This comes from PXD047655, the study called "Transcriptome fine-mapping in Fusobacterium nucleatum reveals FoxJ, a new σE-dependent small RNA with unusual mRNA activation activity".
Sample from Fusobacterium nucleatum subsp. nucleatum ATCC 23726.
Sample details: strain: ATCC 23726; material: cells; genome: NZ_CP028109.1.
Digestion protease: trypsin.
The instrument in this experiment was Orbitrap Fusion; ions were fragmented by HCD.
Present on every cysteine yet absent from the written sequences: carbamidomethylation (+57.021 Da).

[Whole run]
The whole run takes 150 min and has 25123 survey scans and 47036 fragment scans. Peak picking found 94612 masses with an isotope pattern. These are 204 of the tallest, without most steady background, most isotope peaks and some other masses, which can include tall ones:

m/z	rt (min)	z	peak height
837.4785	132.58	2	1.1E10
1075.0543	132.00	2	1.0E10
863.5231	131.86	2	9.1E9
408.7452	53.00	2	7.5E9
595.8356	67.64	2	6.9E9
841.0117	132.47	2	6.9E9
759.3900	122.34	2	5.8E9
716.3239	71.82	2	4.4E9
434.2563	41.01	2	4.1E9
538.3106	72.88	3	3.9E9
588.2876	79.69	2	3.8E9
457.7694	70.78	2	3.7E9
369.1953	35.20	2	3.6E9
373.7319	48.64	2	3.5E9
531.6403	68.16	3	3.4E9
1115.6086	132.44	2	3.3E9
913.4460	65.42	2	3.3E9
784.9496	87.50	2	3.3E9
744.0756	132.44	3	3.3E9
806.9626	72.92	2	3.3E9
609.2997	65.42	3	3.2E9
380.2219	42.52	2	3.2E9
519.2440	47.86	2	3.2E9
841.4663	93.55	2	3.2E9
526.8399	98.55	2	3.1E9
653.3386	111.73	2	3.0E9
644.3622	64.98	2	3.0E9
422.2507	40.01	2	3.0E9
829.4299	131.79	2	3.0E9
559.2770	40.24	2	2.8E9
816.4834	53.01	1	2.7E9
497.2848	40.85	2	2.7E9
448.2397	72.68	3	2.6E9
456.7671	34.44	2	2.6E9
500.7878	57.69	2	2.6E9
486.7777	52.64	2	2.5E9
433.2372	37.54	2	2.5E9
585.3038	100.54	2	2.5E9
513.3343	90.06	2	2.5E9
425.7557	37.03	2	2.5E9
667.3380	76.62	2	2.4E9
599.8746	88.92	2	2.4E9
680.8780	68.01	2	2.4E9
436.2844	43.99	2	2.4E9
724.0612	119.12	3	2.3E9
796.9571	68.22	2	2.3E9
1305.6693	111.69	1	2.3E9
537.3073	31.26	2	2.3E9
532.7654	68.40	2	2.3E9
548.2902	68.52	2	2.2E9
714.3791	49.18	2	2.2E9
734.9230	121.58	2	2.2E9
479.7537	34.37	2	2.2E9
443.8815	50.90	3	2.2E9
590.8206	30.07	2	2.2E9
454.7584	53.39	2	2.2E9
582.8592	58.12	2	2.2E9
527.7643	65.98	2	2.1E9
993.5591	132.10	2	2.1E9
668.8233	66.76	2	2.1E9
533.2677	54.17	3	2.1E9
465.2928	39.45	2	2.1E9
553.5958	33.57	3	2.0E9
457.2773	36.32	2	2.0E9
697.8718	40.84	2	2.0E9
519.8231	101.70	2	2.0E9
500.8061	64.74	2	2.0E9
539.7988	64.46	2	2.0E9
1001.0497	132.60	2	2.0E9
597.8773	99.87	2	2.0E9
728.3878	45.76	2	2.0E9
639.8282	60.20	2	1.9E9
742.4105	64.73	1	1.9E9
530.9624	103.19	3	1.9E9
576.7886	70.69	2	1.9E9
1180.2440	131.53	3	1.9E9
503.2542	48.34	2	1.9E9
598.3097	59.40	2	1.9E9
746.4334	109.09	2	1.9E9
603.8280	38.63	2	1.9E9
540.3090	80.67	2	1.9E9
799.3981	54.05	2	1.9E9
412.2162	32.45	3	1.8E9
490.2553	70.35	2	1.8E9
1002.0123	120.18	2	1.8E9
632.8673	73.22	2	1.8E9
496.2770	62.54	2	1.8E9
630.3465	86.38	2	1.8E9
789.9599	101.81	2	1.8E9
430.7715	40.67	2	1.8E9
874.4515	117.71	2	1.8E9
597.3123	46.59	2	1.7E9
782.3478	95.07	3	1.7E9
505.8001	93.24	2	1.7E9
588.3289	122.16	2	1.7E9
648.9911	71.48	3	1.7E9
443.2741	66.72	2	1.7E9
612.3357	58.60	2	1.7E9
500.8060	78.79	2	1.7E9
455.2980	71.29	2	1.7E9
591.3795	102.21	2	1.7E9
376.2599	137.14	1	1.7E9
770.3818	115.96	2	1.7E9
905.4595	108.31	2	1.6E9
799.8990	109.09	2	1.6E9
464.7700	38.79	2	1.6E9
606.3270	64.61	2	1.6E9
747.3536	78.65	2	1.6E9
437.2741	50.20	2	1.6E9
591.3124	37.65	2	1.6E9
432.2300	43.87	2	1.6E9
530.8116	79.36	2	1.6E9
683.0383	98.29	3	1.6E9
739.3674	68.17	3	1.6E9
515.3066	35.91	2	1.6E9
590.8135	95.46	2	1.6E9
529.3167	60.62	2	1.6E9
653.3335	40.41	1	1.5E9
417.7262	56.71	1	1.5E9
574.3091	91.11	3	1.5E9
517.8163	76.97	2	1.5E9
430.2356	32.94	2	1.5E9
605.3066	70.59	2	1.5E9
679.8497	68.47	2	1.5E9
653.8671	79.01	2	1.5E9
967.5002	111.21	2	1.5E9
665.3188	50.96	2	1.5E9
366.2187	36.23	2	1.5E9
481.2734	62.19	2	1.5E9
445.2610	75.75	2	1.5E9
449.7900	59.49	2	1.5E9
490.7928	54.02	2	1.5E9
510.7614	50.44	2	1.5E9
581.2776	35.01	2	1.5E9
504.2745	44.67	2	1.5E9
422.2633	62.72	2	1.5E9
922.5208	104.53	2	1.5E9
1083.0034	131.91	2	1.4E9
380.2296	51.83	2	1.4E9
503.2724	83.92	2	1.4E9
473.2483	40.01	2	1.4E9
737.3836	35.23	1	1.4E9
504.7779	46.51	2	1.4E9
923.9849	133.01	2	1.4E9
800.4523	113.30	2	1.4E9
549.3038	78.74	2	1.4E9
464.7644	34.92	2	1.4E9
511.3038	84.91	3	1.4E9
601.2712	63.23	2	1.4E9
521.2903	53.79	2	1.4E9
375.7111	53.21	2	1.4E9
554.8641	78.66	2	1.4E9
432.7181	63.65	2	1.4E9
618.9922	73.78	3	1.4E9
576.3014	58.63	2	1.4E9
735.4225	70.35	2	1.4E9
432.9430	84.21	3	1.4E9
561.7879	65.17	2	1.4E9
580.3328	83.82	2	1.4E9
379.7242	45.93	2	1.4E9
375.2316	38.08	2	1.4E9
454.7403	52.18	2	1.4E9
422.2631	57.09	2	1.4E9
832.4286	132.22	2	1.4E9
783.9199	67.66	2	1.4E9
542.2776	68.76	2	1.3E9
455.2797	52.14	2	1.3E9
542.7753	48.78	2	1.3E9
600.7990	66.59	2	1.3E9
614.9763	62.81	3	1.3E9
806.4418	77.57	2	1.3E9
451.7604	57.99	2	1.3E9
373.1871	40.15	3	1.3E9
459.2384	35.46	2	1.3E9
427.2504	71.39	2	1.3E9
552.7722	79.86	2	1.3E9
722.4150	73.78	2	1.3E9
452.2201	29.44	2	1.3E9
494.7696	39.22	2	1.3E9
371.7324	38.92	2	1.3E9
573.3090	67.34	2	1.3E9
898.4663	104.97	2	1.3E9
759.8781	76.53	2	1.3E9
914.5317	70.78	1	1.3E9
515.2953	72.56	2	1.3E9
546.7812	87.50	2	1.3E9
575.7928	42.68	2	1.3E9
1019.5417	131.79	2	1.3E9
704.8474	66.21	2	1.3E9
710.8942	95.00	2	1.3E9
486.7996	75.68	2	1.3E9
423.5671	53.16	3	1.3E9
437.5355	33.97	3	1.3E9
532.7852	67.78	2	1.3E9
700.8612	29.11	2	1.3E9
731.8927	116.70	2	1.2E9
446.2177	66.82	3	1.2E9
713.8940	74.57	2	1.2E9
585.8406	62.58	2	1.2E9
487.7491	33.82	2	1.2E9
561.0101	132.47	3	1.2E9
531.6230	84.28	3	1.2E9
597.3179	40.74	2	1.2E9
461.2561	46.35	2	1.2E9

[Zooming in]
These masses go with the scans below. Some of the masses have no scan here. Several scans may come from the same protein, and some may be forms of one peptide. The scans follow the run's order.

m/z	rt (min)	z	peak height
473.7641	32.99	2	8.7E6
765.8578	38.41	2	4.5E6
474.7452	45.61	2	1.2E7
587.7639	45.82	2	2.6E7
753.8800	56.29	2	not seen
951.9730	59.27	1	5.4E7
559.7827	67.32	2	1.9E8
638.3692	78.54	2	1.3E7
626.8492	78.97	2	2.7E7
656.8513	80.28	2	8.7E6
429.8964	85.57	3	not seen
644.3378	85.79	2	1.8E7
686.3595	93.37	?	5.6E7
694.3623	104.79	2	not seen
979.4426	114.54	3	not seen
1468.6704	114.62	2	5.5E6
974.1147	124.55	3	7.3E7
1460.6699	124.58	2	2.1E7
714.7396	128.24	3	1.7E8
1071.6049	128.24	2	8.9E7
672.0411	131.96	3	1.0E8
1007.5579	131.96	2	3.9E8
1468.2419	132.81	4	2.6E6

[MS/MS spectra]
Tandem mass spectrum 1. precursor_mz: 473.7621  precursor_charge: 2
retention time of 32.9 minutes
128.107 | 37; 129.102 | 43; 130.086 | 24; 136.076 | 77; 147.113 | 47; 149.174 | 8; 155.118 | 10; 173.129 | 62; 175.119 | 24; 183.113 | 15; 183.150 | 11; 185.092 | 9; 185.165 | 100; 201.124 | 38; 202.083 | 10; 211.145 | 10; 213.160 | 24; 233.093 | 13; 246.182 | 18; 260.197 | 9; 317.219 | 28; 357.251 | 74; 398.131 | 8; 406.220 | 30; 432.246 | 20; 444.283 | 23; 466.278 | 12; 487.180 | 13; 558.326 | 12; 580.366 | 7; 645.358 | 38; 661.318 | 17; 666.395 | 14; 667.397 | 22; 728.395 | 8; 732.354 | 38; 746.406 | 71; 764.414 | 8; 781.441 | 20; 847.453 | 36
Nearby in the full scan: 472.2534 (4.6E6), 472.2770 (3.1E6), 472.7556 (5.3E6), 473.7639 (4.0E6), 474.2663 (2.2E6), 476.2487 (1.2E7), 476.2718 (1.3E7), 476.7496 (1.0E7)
Annotated peaks: 357.251 is y3 | 746.406 is y7 | 173.129 is a2 | 147.113 is y1 | 129.102 is y1-H2O | 201.124 is b2 | 645.358 is y6 | 847.453 is y8 | 130.086 is y1-NH3 | 444.283 is y4 | 183.113 is b2-H2O | 558.326 is y5 | 183.150 is internal PL-CO | 211.145 is internal PL | 202.083 is internal SN | 260.197 is y2 | 185.092 is internal SP | 728.395 is y7-H2O
What it could be:
  VTTSNSPLK	very high
From: Uncharacterized protein (HMPREF0397_0735, D5RC00)

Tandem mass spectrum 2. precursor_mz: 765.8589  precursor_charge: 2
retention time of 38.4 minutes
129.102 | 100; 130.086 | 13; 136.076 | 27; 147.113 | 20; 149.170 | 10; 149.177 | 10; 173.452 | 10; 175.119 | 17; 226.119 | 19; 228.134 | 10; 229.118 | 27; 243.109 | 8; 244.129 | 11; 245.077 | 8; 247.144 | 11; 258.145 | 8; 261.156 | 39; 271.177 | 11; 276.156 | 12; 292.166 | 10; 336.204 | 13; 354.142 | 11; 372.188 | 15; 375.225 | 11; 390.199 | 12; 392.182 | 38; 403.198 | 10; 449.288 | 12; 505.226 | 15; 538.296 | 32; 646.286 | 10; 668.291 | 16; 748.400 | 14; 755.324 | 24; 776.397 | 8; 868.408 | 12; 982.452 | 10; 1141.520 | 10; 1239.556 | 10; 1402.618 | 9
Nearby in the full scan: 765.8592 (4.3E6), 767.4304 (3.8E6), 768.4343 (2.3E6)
Annotated peaks: 129.102 is y1-H2O | 261.156 is y2 | 136.076 is imm Y | 755.324 is y6 | 147.113 is y1 | 668.291 is y5 | 372.188 is y3-H2O | 505.226 is y4 | 748.400 is a6 | 130.086 is y1-NH3 | 390.199 is y3 | 868.408 is y7 | 244.129 is y2-NH3 | 982.452 is y8 | 292.166 is b2 | 646.286 is b5-NH3 | 403.198 is b3-H2O | 1239.556 is y10 | 1141.520 is b9 | 228.134 is internal NL | 1402.618 is y11 | 245.077 is internal DE | 243.109 is internal QN | 776.397 is b6
What it could be:
  KYEQNLSYDENK	very high
From: Uncharacterized protein (HMPREF0397_0805, D5RC70)

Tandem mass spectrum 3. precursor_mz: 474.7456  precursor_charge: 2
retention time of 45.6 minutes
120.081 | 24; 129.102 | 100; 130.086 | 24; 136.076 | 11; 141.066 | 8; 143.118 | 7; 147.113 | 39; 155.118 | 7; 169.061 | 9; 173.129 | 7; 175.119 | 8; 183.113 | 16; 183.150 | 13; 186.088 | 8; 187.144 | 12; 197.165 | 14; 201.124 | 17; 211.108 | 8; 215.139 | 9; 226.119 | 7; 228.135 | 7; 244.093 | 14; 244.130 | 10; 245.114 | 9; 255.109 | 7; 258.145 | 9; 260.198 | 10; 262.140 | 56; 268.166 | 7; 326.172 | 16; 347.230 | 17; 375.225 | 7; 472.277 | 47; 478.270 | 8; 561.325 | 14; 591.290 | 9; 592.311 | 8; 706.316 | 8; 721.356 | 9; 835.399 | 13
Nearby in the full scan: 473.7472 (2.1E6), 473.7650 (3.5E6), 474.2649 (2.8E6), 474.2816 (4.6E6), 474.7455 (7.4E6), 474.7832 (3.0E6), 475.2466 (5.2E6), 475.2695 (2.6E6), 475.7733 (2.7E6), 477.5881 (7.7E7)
Annotated peaks: 129.102 is y1-H2O | 147.113 is y1 | 130.086 is y1-NH3 | 347.230 is y3 | 835.399 is y7 | 260.198 is y2 | 721.356 is y6 | 211.108 is b2-NH3 | 478.270 is y4 | 592.311 is y5 | 228.135 is b2
What it could be:
  LNENMSLK	very high
From: Uncharacterized protein (HMPREF0397_0939, D5RCK4)

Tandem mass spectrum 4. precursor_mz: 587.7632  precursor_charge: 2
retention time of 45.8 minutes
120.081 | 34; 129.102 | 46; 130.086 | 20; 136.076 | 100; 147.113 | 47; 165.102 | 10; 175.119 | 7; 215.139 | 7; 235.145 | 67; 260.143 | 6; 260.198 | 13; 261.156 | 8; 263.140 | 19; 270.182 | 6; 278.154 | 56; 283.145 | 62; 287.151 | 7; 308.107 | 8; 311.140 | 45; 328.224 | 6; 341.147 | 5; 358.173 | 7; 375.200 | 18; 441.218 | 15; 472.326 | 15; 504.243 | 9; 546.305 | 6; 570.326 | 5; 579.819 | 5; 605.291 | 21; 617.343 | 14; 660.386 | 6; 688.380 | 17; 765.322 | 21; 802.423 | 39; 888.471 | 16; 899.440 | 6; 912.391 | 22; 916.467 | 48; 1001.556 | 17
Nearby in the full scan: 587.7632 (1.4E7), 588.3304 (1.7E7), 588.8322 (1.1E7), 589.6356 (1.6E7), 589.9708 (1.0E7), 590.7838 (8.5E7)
Annotated peaks: 136.076 is imm Y | 235.145 is a2 | 283.145 is internal YF-CO | 147.113 is y1 | 129.102 is y1-H2O | 311.140 is internal YF | 120.081 is imm F | 912.391 is y7 | 605.291 is y5 | 765.322 is y6 | 130.086 is y1-NH3 | 263.140 is b2 | 375.200 is y3 | 504.243 is y4 | 308.107 is internal FC | 261.156 is y2 | 358.173 is y3-NH3
What it could be:
  VYFCTENNK	very high
From: Pyridoxamine 5'-phosphate oxidase family protein (pdxH3, D5RBV9)
Likely interfering peptide: FREIAANNLK, charge 2, m/z 588.33; its peaks: 260.198 is y2 | 546.305 is b4 | 617.343 is b5 | 688.380 is b6 | 802.423 is b7 | 916.467 is b8

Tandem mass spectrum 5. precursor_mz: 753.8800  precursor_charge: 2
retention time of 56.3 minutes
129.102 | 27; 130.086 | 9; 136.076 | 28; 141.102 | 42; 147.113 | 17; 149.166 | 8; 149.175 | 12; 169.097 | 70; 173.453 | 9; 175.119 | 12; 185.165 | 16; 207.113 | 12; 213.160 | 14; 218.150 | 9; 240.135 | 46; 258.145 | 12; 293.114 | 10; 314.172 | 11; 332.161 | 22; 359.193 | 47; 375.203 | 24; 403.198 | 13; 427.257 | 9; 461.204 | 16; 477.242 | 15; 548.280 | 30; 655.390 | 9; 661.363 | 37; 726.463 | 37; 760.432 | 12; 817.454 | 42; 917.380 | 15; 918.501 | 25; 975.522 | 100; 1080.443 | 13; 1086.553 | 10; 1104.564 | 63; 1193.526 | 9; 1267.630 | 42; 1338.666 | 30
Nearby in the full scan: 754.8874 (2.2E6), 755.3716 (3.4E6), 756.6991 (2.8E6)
Annotated peaks: none made
What it could be: none found

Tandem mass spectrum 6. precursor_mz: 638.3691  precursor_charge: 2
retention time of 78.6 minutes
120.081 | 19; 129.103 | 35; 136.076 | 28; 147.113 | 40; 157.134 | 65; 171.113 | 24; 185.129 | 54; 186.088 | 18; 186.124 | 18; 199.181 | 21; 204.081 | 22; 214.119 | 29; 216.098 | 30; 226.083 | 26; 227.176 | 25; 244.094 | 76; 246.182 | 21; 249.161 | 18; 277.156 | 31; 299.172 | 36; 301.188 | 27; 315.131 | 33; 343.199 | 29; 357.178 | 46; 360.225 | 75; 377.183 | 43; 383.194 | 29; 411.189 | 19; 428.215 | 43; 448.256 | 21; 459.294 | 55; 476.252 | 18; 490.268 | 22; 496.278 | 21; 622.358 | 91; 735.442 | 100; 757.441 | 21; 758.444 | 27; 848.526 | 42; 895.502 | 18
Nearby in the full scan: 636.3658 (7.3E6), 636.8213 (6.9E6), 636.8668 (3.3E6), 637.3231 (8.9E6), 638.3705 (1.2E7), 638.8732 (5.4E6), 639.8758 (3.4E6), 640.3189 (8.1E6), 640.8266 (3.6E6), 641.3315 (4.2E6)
Annotated peaks: 735.442 is y6 | 622.358 is y5 | 244.094 is internal NE | 360.225 is y3 | 157.134 is a2 | 459.294 is y4 | 185.129 is b2 | 357.178 is internal NEI | 377.183 is internal YVN | 428.215 is b4 | 848.526 is y7 | 147.113 is y1 | 299.172 is b3 | 129.103 is y1-H2O | 315.131 is internal ANE | 277.156 is internal IY | 216.098 is internal NE-CO | 343.199 is y3-NH3 | 214.119 is internal VN | 136.076 is imm Y | 226.083 is internal NE-H2O | 227.176 is internal II | 490.268 is internal IYVN | 246.182 is y2 | 199.181 is internal II-CO | 411.189 is b4-NH3 | 186.124 is internal VN-CO | 249.161 is internal IY-CO | 186.088 is internal AN | 476.252 is internal YVNV
What it could be:
  LANEIIYVNVK	very high
From: Uncharacterized protein (HMPREF0397_0939, D5RCK4)

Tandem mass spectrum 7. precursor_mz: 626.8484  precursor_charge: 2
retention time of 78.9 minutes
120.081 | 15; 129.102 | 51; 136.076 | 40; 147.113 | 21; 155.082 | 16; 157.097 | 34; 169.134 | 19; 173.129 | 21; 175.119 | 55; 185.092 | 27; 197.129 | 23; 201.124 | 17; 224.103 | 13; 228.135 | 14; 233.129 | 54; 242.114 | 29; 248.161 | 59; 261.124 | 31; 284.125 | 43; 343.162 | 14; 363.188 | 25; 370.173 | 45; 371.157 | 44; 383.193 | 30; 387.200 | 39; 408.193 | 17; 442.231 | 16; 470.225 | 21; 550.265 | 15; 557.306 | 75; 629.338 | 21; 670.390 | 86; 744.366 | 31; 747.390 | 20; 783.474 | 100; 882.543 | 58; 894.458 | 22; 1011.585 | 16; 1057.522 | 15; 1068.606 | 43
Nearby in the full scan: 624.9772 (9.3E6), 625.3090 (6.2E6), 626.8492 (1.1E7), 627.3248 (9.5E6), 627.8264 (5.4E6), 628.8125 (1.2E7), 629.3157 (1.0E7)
Annotated peaks: 783.474 is y7 | 670.390 is y6 | 557.306 is y5 | 882.543 is y8 | 175.119 is y1 | 370.173 is y3-NH3 | 371.157 is b4 | 284.125 is internal PGE | 1068.606 is y10 | 387.200 is y3 | 157.097 is a2 | 383.193 is internal PGEV | 242.114 is b3 | 185.092 is b2 | 470.225 is b5 | 442.231 is a5 | 1011.585 is y9 | 155.082 is internal PG | 343.162 is a4 | 224.103 is b3-H2O
What it could be:
  SPGEVIIGIPDR	very high
From: Uncharacterized protein (HMPREF0397_0735, D5RC00)

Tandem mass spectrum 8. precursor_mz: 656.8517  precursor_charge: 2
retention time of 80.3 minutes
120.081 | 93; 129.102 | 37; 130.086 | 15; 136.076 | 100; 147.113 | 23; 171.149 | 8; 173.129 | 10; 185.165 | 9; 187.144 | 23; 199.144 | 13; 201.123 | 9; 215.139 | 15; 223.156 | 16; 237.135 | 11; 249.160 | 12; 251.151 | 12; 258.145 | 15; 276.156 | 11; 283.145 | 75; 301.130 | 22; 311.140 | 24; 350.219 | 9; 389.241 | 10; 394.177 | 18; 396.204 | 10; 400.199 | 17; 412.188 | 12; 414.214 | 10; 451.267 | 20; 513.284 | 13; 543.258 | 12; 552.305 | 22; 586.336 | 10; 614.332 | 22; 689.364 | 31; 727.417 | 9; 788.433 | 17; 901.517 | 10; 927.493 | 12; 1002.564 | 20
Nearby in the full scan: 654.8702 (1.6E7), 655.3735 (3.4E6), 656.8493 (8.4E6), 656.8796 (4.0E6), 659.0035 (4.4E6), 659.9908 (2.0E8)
Annotated peaks: 136.076 is imm Y | 120.081 is imm F | 283.145 is a2 | 129.102 is y1-H2O | 689.364 is y5 | 311.140 is b2 | 187.144 is internal TL-CO | 147.113 is y1 | 552.305 is y4 | 301.130 is internal HY | 451.267 is internal TLVH | 1002.564 is y8 | 394.177 is b3-H2O | 788.433 is y6 | 400.199 is internal VHY | 258.145 is y2-H2O | 215.139 is internal TL | 130.086 is y1-NH3 | 513.284 is internal LVHY | 412.188 is b3 | 543.258 is internal HYIE | 276.156 is y2 | 237.135 is internal VH | 414.214 is internal HYI | 901.517 is y7 | 389.241 is y3 | 350.219 is internal LVH
What it could be:
  FYTLVHYIEK	very high
From: Uncharacterized protein (HMPREF0397_0939, D5RCK4)

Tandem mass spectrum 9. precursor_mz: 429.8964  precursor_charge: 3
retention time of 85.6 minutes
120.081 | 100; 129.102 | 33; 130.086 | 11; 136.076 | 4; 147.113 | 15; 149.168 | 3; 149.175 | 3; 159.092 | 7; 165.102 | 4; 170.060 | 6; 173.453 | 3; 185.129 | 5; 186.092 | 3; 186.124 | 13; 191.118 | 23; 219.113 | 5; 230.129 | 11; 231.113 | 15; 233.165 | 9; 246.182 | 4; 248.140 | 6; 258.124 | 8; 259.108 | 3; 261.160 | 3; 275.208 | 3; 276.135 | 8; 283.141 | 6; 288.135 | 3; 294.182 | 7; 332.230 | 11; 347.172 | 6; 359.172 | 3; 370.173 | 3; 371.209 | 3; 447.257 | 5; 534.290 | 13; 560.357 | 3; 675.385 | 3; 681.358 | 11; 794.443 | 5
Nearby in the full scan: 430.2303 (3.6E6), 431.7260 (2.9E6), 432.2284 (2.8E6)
Annotated peaks: 120.081 is imm F | 129.102 is y1-H2O | 191.118 is a2 | 147.113 is y1 | 186.124 is internal GK | 534.290 is y5 | 681.358 is y6 | 332.230 is y3 | 130.086 is y1-NH3 | 233.165 is internal FL-CO | 276.135 is internal FQ | 248.140 is internal FQ-CO | 347.172 is b3 | 794.443 is y7 | 219.113 is b2 | 447.257 is y4 | 275.208 is y2 | 261.160 is internal FL
What it could be:
  AFQFLFSDGKK	very high
From: Pyridoxamine 5'-phosphate oxidase family protein (pdxH3, D5RBV9)

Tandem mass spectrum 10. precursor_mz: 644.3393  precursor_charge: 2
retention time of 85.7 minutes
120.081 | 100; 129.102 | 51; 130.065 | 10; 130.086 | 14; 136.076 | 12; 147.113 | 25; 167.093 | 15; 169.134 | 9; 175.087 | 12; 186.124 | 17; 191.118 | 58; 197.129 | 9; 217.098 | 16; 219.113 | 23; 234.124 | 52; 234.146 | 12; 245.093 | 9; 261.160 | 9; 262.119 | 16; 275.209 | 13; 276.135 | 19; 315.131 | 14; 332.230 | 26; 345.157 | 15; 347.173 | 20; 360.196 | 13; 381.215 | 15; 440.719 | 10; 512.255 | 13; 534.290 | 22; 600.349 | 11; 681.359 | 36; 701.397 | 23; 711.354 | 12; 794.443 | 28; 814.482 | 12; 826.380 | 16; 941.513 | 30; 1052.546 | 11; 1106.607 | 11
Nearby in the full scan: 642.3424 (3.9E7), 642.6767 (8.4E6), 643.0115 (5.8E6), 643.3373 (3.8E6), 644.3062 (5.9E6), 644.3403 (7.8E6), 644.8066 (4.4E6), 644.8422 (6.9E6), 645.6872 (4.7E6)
Same neutral mass as scan 9, in a different charge state and at about the same time. Recurring here: scan 9's b2, b3, y1, y2, y3, y5, y6 and y7.
Annotated peaks: 120.081 is imm F | 191.118 is a2 | 129.102 is y1-H2O | 681.359 is y6 | 941.513 is y8 | 794.443 is y7 | 332.230 is y3 | 147.113 is y1 | 219.113 is b2 | 534.290 is y5 | 347.173 is b3 | 276.135 is internal FQ | 186.124 is internal GK | 130.086 is y1-NH3 | 275.209 is y2 | 1052.546 is y9-NH3 | 261.160 is internal FL
What it could be:
  AFQFLFSDGKK	very high
From: Pyridoxamine 5'-phosphate oxidase family protein (pdxH3, D5RBV9)
Likely interfering peptide: NFTVDAQMFSK, charge 2, m/z 644.31; its peaks: 234.146 is y2 | 262.119 is b2 | 381.215 is y3 | 512.255 is y4 | 711.354 is y6 | 826.380 is y7

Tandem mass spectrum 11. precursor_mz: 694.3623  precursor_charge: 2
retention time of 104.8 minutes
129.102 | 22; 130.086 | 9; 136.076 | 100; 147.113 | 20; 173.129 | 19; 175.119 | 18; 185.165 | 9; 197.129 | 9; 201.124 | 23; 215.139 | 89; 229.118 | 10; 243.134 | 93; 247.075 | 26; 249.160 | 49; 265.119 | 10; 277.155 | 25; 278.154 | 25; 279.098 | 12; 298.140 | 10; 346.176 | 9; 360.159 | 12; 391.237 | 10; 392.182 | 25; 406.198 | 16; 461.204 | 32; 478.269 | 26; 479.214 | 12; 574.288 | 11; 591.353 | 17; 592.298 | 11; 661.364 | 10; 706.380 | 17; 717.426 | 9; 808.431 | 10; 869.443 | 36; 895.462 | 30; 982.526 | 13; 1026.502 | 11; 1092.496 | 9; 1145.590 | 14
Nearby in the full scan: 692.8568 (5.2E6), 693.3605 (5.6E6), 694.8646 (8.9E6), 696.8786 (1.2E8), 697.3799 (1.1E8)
Annotated peaks: 136.076 is imm Y | 243.134 is b2 | 215.139 is a2 | 249.160 is internal YL-CO | 869.443 is y7 | 478.269 is y4 | 277.155 is internal YL | 392.182 is internal LYD | 278.154 is y2 | 201.124 is internal LS | 129.102 is y1-H2O | 147.113 is y1 | 173.129 is internal LS-CO | 591.353 is y5 | 706.380 is y6 | 406.198 is b3 | 1145.590 is y9 | 982.526 is y8 | 279.098 is internal YD | 479.214 is internal YDLS | 229.118 is internal DL | 391.237 is y3 | 130.086 is y1-NH3
What it could be:
  IEYLYDLSIMK	very high
From: Uncharacterized protein (HMPREF0397_0805, D5RC70)

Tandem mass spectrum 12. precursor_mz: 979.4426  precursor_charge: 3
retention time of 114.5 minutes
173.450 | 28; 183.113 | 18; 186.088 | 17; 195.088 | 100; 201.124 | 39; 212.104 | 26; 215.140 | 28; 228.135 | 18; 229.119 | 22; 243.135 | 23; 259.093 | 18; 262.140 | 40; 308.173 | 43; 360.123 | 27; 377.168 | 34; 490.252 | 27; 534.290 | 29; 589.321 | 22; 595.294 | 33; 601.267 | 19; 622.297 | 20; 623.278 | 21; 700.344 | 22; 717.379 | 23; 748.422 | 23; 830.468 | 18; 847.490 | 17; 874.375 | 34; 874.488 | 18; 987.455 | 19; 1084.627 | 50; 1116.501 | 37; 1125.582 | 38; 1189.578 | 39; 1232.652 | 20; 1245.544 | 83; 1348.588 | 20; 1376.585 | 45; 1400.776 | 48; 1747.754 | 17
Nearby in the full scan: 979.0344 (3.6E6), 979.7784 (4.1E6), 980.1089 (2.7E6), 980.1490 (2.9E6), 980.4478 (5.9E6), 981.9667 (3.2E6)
Annotated peaks: 1245.544 is b10 | 1376.585 is b11 | 262.140 is y2 | 201.124 is internal DI-CO | 1189.578 is y10 | 1125.582 is y10-CH4SO | 1116.501 is b9 | 377.168 is y3 | 874.375 is b7 | 595.294 is y10++ | 215.140 is internal IE-CO | 490.252 is y4 | 360.123 is internal PM[Oxidation]D | 717.379 is y6 | 243.135 is internal IE | 229.119 is internal DI | 589.321 is y5 | 623.278 is b10++ | 1348.588 is a11 | 601.267 is internal PM[Oxidation]DIQ | 987.455 is b8 | 830.468 is y7 | 228.135 is internal NL | 259.093 is internal EE | 1747.754 is b14
What it could be:
  MENLRDDIEEMIEEPM[Oxidation]DIQVIDDK	very high
From: DNA-directed RNA polymerase subunit alpha (rpoA, Q8RE44)

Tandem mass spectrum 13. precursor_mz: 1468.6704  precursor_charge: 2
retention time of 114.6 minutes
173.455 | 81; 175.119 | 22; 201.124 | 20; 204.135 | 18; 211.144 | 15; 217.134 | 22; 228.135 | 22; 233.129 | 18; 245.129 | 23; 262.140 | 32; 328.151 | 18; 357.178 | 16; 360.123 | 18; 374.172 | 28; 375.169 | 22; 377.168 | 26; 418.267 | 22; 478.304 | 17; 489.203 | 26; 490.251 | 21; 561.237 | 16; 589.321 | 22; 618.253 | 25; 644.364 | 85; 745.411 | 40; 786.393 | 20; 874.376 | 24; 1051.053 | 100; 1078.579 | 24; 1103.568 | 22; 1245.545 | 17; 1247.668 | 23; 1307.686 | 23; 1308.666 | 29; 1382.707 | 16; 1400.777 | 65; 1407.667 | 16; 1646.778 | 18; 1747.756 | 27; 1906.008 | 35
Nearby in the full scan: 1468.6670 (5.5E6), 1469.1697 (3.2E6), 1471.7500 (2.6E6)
Same neutral mass as scan 12, at another charge and at about the same time. The peaks in common include scan 12's b7, b10, b14, y2, y3, y4 and y5.
Annotated peaks: 262.140 is y2 | 1747.756 is b14 | 377.168 is y3 | 874.376 is b7 | 589.321 is y5 | 490.251 is y4 | 1245.545 is b10
What it could be:
  MENLRDDIEEMIEEPM[Oxidation]DIQVIDDK	high
From: DNA-directed RNA polymerase subunit alpha (rpoA, Q8RE44)

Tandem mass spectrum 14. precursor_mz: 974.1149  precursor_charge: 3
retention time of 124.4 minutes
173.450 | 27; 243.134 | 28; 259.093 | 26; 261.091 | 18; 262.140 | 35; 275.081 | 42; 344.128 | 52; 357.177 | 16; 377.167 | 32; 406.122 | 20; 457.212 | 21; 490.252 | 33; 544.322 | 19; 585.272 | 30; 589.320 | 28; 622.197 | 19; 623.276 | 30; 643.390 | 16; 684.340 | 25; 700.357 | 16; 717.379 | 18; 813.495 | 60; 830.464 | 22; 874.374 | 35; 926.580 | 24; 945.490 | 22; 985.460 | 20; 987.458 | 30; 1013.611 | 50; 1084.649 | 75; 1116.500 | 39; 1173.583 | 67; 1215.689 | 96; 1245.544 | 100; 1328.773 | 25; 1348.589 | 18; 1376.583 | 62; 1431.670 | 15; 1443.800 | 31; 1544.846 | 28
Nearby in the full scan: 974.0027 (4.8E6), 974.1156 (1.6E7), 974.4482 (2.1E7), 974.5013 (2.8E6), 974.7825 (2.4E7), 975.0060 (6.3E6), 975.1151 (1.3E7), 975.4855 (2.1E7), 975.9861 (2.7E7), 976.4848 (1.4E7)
Against scan 12, the neutral mass is about 15.98 Da lighter. The peaks in common include scan 12's b10++, b11, y2, y3, y4, y5, y6 and y7. Moved by the same mass: scan 12's y10 to 1173.583.
Annotated peaks: 1245.544 is b10 | 1173.583 is y10 | 1376.583 is b11 | 344.128 is internal PMD | 1116.500 is b9 | 262.140 is y2 | 874.374 is b7 | 490.252 is y4 | 377.167 is y3 | 585.272 is internal PMDIQ | 987.458 is b8 | 623.276 is b10++ | 243.134 is internal IE | 589.320 is y5 | 259.093 is internal EE | 684.340 is internal PMDIQV | 830.464 is y7 | 945.490 is y8 | 457.212 is internal PMDI | 261.091 is b2 | 717.379 is y6 | 1348.589 is a11 | 357.177 is internal ENL | 700.357 is y6-NH3 | 1431.670 is y12
What it could be:
  MENLRDDIEEMIEEPMDIQVIDDK	very high
From: DNA-directed RNA polymerase subunit alpha (rpoA, Q8RE44)

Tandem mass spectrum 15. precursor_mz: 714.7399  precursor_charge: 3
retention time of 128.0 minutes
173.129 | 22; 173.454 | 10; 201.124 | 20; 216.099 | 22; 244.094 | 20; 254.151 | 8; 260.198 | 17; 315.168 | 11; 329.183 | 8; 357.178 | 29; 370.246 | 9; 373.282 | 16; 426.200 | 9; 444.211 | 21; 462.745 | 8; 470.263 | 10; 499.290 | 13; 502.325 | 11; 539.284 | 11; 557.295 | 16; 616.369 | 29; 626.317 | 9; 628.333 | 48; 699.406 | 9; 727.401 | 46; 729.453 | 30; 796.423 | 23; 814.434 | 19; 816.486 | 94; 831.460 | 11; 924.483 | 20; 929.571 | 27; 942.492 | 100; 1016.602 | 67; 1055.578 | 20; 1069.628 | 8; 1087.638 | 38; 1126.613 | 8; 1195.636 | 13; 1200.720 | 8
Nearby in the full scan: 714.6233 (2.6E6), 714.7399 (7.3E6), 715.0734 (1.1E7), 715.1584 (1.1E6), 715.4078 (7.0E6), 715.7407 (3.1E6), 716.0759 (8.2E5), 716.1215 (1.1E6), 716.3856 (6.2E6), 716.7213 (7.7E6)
Annotated peaks: 942.492 is b9 | 816.486 is y7 | 1016.602 is y9 | 628.333 is b6 | 727.401 is b7 | 1087.638 is y10 | 729.453 is y6 | 616.369 is y5 | 357.178 is internal LNE | 929.571 is y8 | 796.423 is b8-H2O | 216.099 is internal SQ | 173.129 is internal SL-CO | 444.211 is internal EVSQ | 1055.578 is b10 | 201.124 is internal SL | 924.483 is b9-H2O | 244.094 is internal NE | 814.434 is b8 | 260.198 is y2 | 373.282 is y3 | 499.290 is b5 | 1195.636 is b12-H2O | 502.325 is y4 | 315.168 is internal VSQ | 470.263 is internal LNEL | 370.246 is b4 | 699.406 is y13-H2O++ | 1126.613 is b11 | 462.745 is b9-H2O++ | 1200.720 is y11 | 329.183 is internal SQL | 1069.628 is y10-H2O
What it could be:
  KAGIEEVSQLASLSLNELLK	very high
From: DNA-directed RNA polymerase subunit alpha (rpoA, Q8RE44)

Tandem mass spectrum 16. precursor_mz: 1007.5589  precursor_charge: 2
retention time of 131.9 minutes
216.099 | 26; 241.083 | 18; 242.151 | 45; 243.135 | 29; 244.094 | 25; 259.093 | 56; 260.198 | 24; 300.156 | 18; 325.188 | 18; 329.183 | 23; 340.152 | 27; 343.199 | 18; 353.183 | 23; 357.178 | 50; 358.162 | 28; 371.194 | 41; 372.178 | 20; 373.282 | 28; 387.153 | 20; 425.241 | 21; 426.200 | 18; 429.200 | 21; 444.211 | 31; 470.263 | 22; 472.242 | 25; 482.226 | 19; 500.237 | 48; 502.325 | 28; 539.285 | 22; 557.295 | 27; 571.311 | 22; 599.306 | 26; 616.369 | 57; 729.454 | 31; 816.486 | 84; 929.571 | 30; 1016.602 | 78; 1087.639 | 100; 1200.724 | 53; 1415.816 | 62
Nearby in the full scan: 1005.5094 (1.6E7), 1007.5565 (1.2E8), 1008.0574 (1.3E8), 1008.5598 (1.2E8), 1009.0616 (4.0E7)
Relative to scan 15, this peptide measures about 128.09 Da lighter. Recurring here: that scan's y4, y5, y6, y7, y8, y9, y10 and y11. Shifted by that mass: scan 15's b4 to 242.151 (b3 here), b5 to 371.194 (b4 here), b6 to 500.237 (b5 here), b7 to 599.306 (b6 here).
Annotated peaks: 1087.639 is y10 | 816.486 is y7 | 1016.602 is y9 | 1415.816 is y13 | 616.369 is y5 | 259.093 is internal EE | 1200.724 is y11 | 357.178 is internal LNE | 500.237 is b5 | 242.151 is b3 | 371.194 is b4 | 444.211 is internal EVSQ | 729.454 is y6 | 929.571 is y8 | 243.135 is internal IE | 502.325 is y4 | 373.282 is y3 | 358.162 is internal EEV | 340.152 is internal EEV-H2O | 216.099 is internal SQ | 599.306 is b6 | 244.094 is internal NE | 472.242 is a5 | 260.198 is y2 | 353.183 is b4-H2O | 329.183 is internal SQL | 470.263 is internal LNEL | 571.311 is a6 | 429.200 is internal GIEE | 372.178 is internal IEE | 482.226 is b5-H2O | 343.199 is a4 | 241.083 is internal EE-H2O | 300.156 is internal GIE
What it could be:
  AGIEEVSQLASLSLNELLK	very high
From: DNA-directed RNA polymerase subunit alpha (rpoA, Q8RE44)

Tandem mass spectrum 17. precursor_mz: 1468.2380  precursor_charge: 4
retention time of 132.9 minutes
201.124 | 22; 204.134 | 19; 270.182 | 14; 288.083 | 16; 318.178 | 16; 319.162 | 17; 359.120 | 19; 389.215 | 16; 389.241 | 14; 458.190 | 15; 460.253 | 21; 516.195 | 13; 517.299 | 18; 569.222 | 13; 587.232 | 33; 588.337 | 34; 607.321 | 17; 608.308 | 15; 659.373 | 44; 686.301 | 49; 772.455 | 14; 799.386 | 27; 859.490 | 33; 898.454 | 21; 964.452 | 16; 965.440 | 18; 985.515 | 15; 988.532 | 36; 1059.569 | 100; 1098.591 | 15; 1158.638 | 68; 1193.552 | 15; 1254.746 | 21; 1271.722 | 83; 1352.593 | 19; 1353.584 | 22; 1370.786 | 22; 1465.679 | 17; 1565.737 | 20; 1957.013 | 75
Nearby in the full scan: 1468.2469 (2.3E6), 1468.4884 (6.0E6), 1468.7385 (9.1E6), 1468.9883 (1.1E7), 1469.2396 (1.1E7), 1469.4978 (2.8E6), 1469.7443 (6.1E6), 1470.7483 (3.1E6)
Annotated peaks: none made
What it could be: unidentified

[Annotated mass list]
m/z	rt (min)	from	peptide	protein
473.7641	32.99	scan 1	VTTSNSPLK	Uncharacterized protein (D5RC00)
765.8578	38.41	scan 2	KYEQNLSYDENK	Uncharacterized protein (D5RC70)
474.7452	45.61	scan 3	LNENMSLK	Uncharacterized protein (D5RCK4)
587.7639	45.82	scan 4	VYFCTENNK	pdxH3
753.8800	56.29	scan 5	unlabelled	-
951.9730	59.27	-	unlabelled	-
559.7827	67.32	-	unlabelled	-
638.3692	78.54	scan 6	LANEIIYVNVK	Uncharacterized protein (D5RCK4)
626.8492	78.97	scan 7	SPGEVIIGIPDR	Uncharacterized protein (D5RC00)
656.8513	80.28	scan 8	FYTLVHYIEK	Uncharacterized protein (D5RCK4)
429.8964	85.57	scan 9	AFQFLFSDGKK	pdxH3
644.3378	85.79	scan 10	AFQFLFSDGKK	pdxH3
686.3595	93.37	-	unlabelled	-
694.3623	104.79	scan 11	IEYLYDLSIMK	Uncharacterized protein (D5RC70)
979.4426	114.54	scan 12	MENLRDDIEEMIEEPM[Oxidation]DIQVIDDK	rpoA
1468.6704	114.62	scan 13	MENLRDDIEEMIEEPM[Oxidation]DIQVIDDK	rpoA
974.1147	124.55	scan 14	MENLRDDIEEMIEEPMDIQVIDDK	rpoA
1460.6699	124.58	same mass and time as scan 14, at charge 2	MENLRDDIEEMIEEPMDIQVIDDK	rpoA
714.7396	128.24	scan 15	KAGIEEVSQLASLSLNELLK	rpoA
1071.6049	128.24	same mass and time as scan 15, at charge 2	KAGIEEVSQLASLSLNELLK	rpoA
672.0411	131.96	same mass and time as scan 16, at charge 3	AGIEEVSQLASLSLNELLK	rpoA
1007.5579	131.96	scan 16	AGIEEVSQLASLSLNELLK	rpoA
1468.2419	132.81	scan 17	unlabelled	-

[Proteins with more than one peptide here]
- Scans 1 and 7: 2 peptides of Uncharacterized protein (HMPREF0397_0735, D5RC00). These scans cover residues 81-89 and 99-110 of its 130 residues.
- Scans 2 and 11: 2 peptides of Uncharacterized protein (HMPREF0397_0805, D5RC70). These scans cover residues 298-309 and 357-367 of its 413 residues.
- Scans 3, 6 and 8: 3 peptides of Uncharacterized protein (HMPREF0397_0939, D5RCK4). These scans cover residues 8-17, 87-97 and 272-279 of its 418 residues.
- Scans 4, 9 and 10: 2 peptides of Pyridoxamine 5'-phosphate oxidase family protein (pdxH3, D5RBV9). These scans cover residues 28-47 of its 133 residues.
- Scans 12, 13, 14, 15 and 16: 3 peptides of DNA-directed RNA polymerase subunit alpha (rpoA, Q8RE44). These scans cover residues 233-256 and 277-296 of its 326 residues.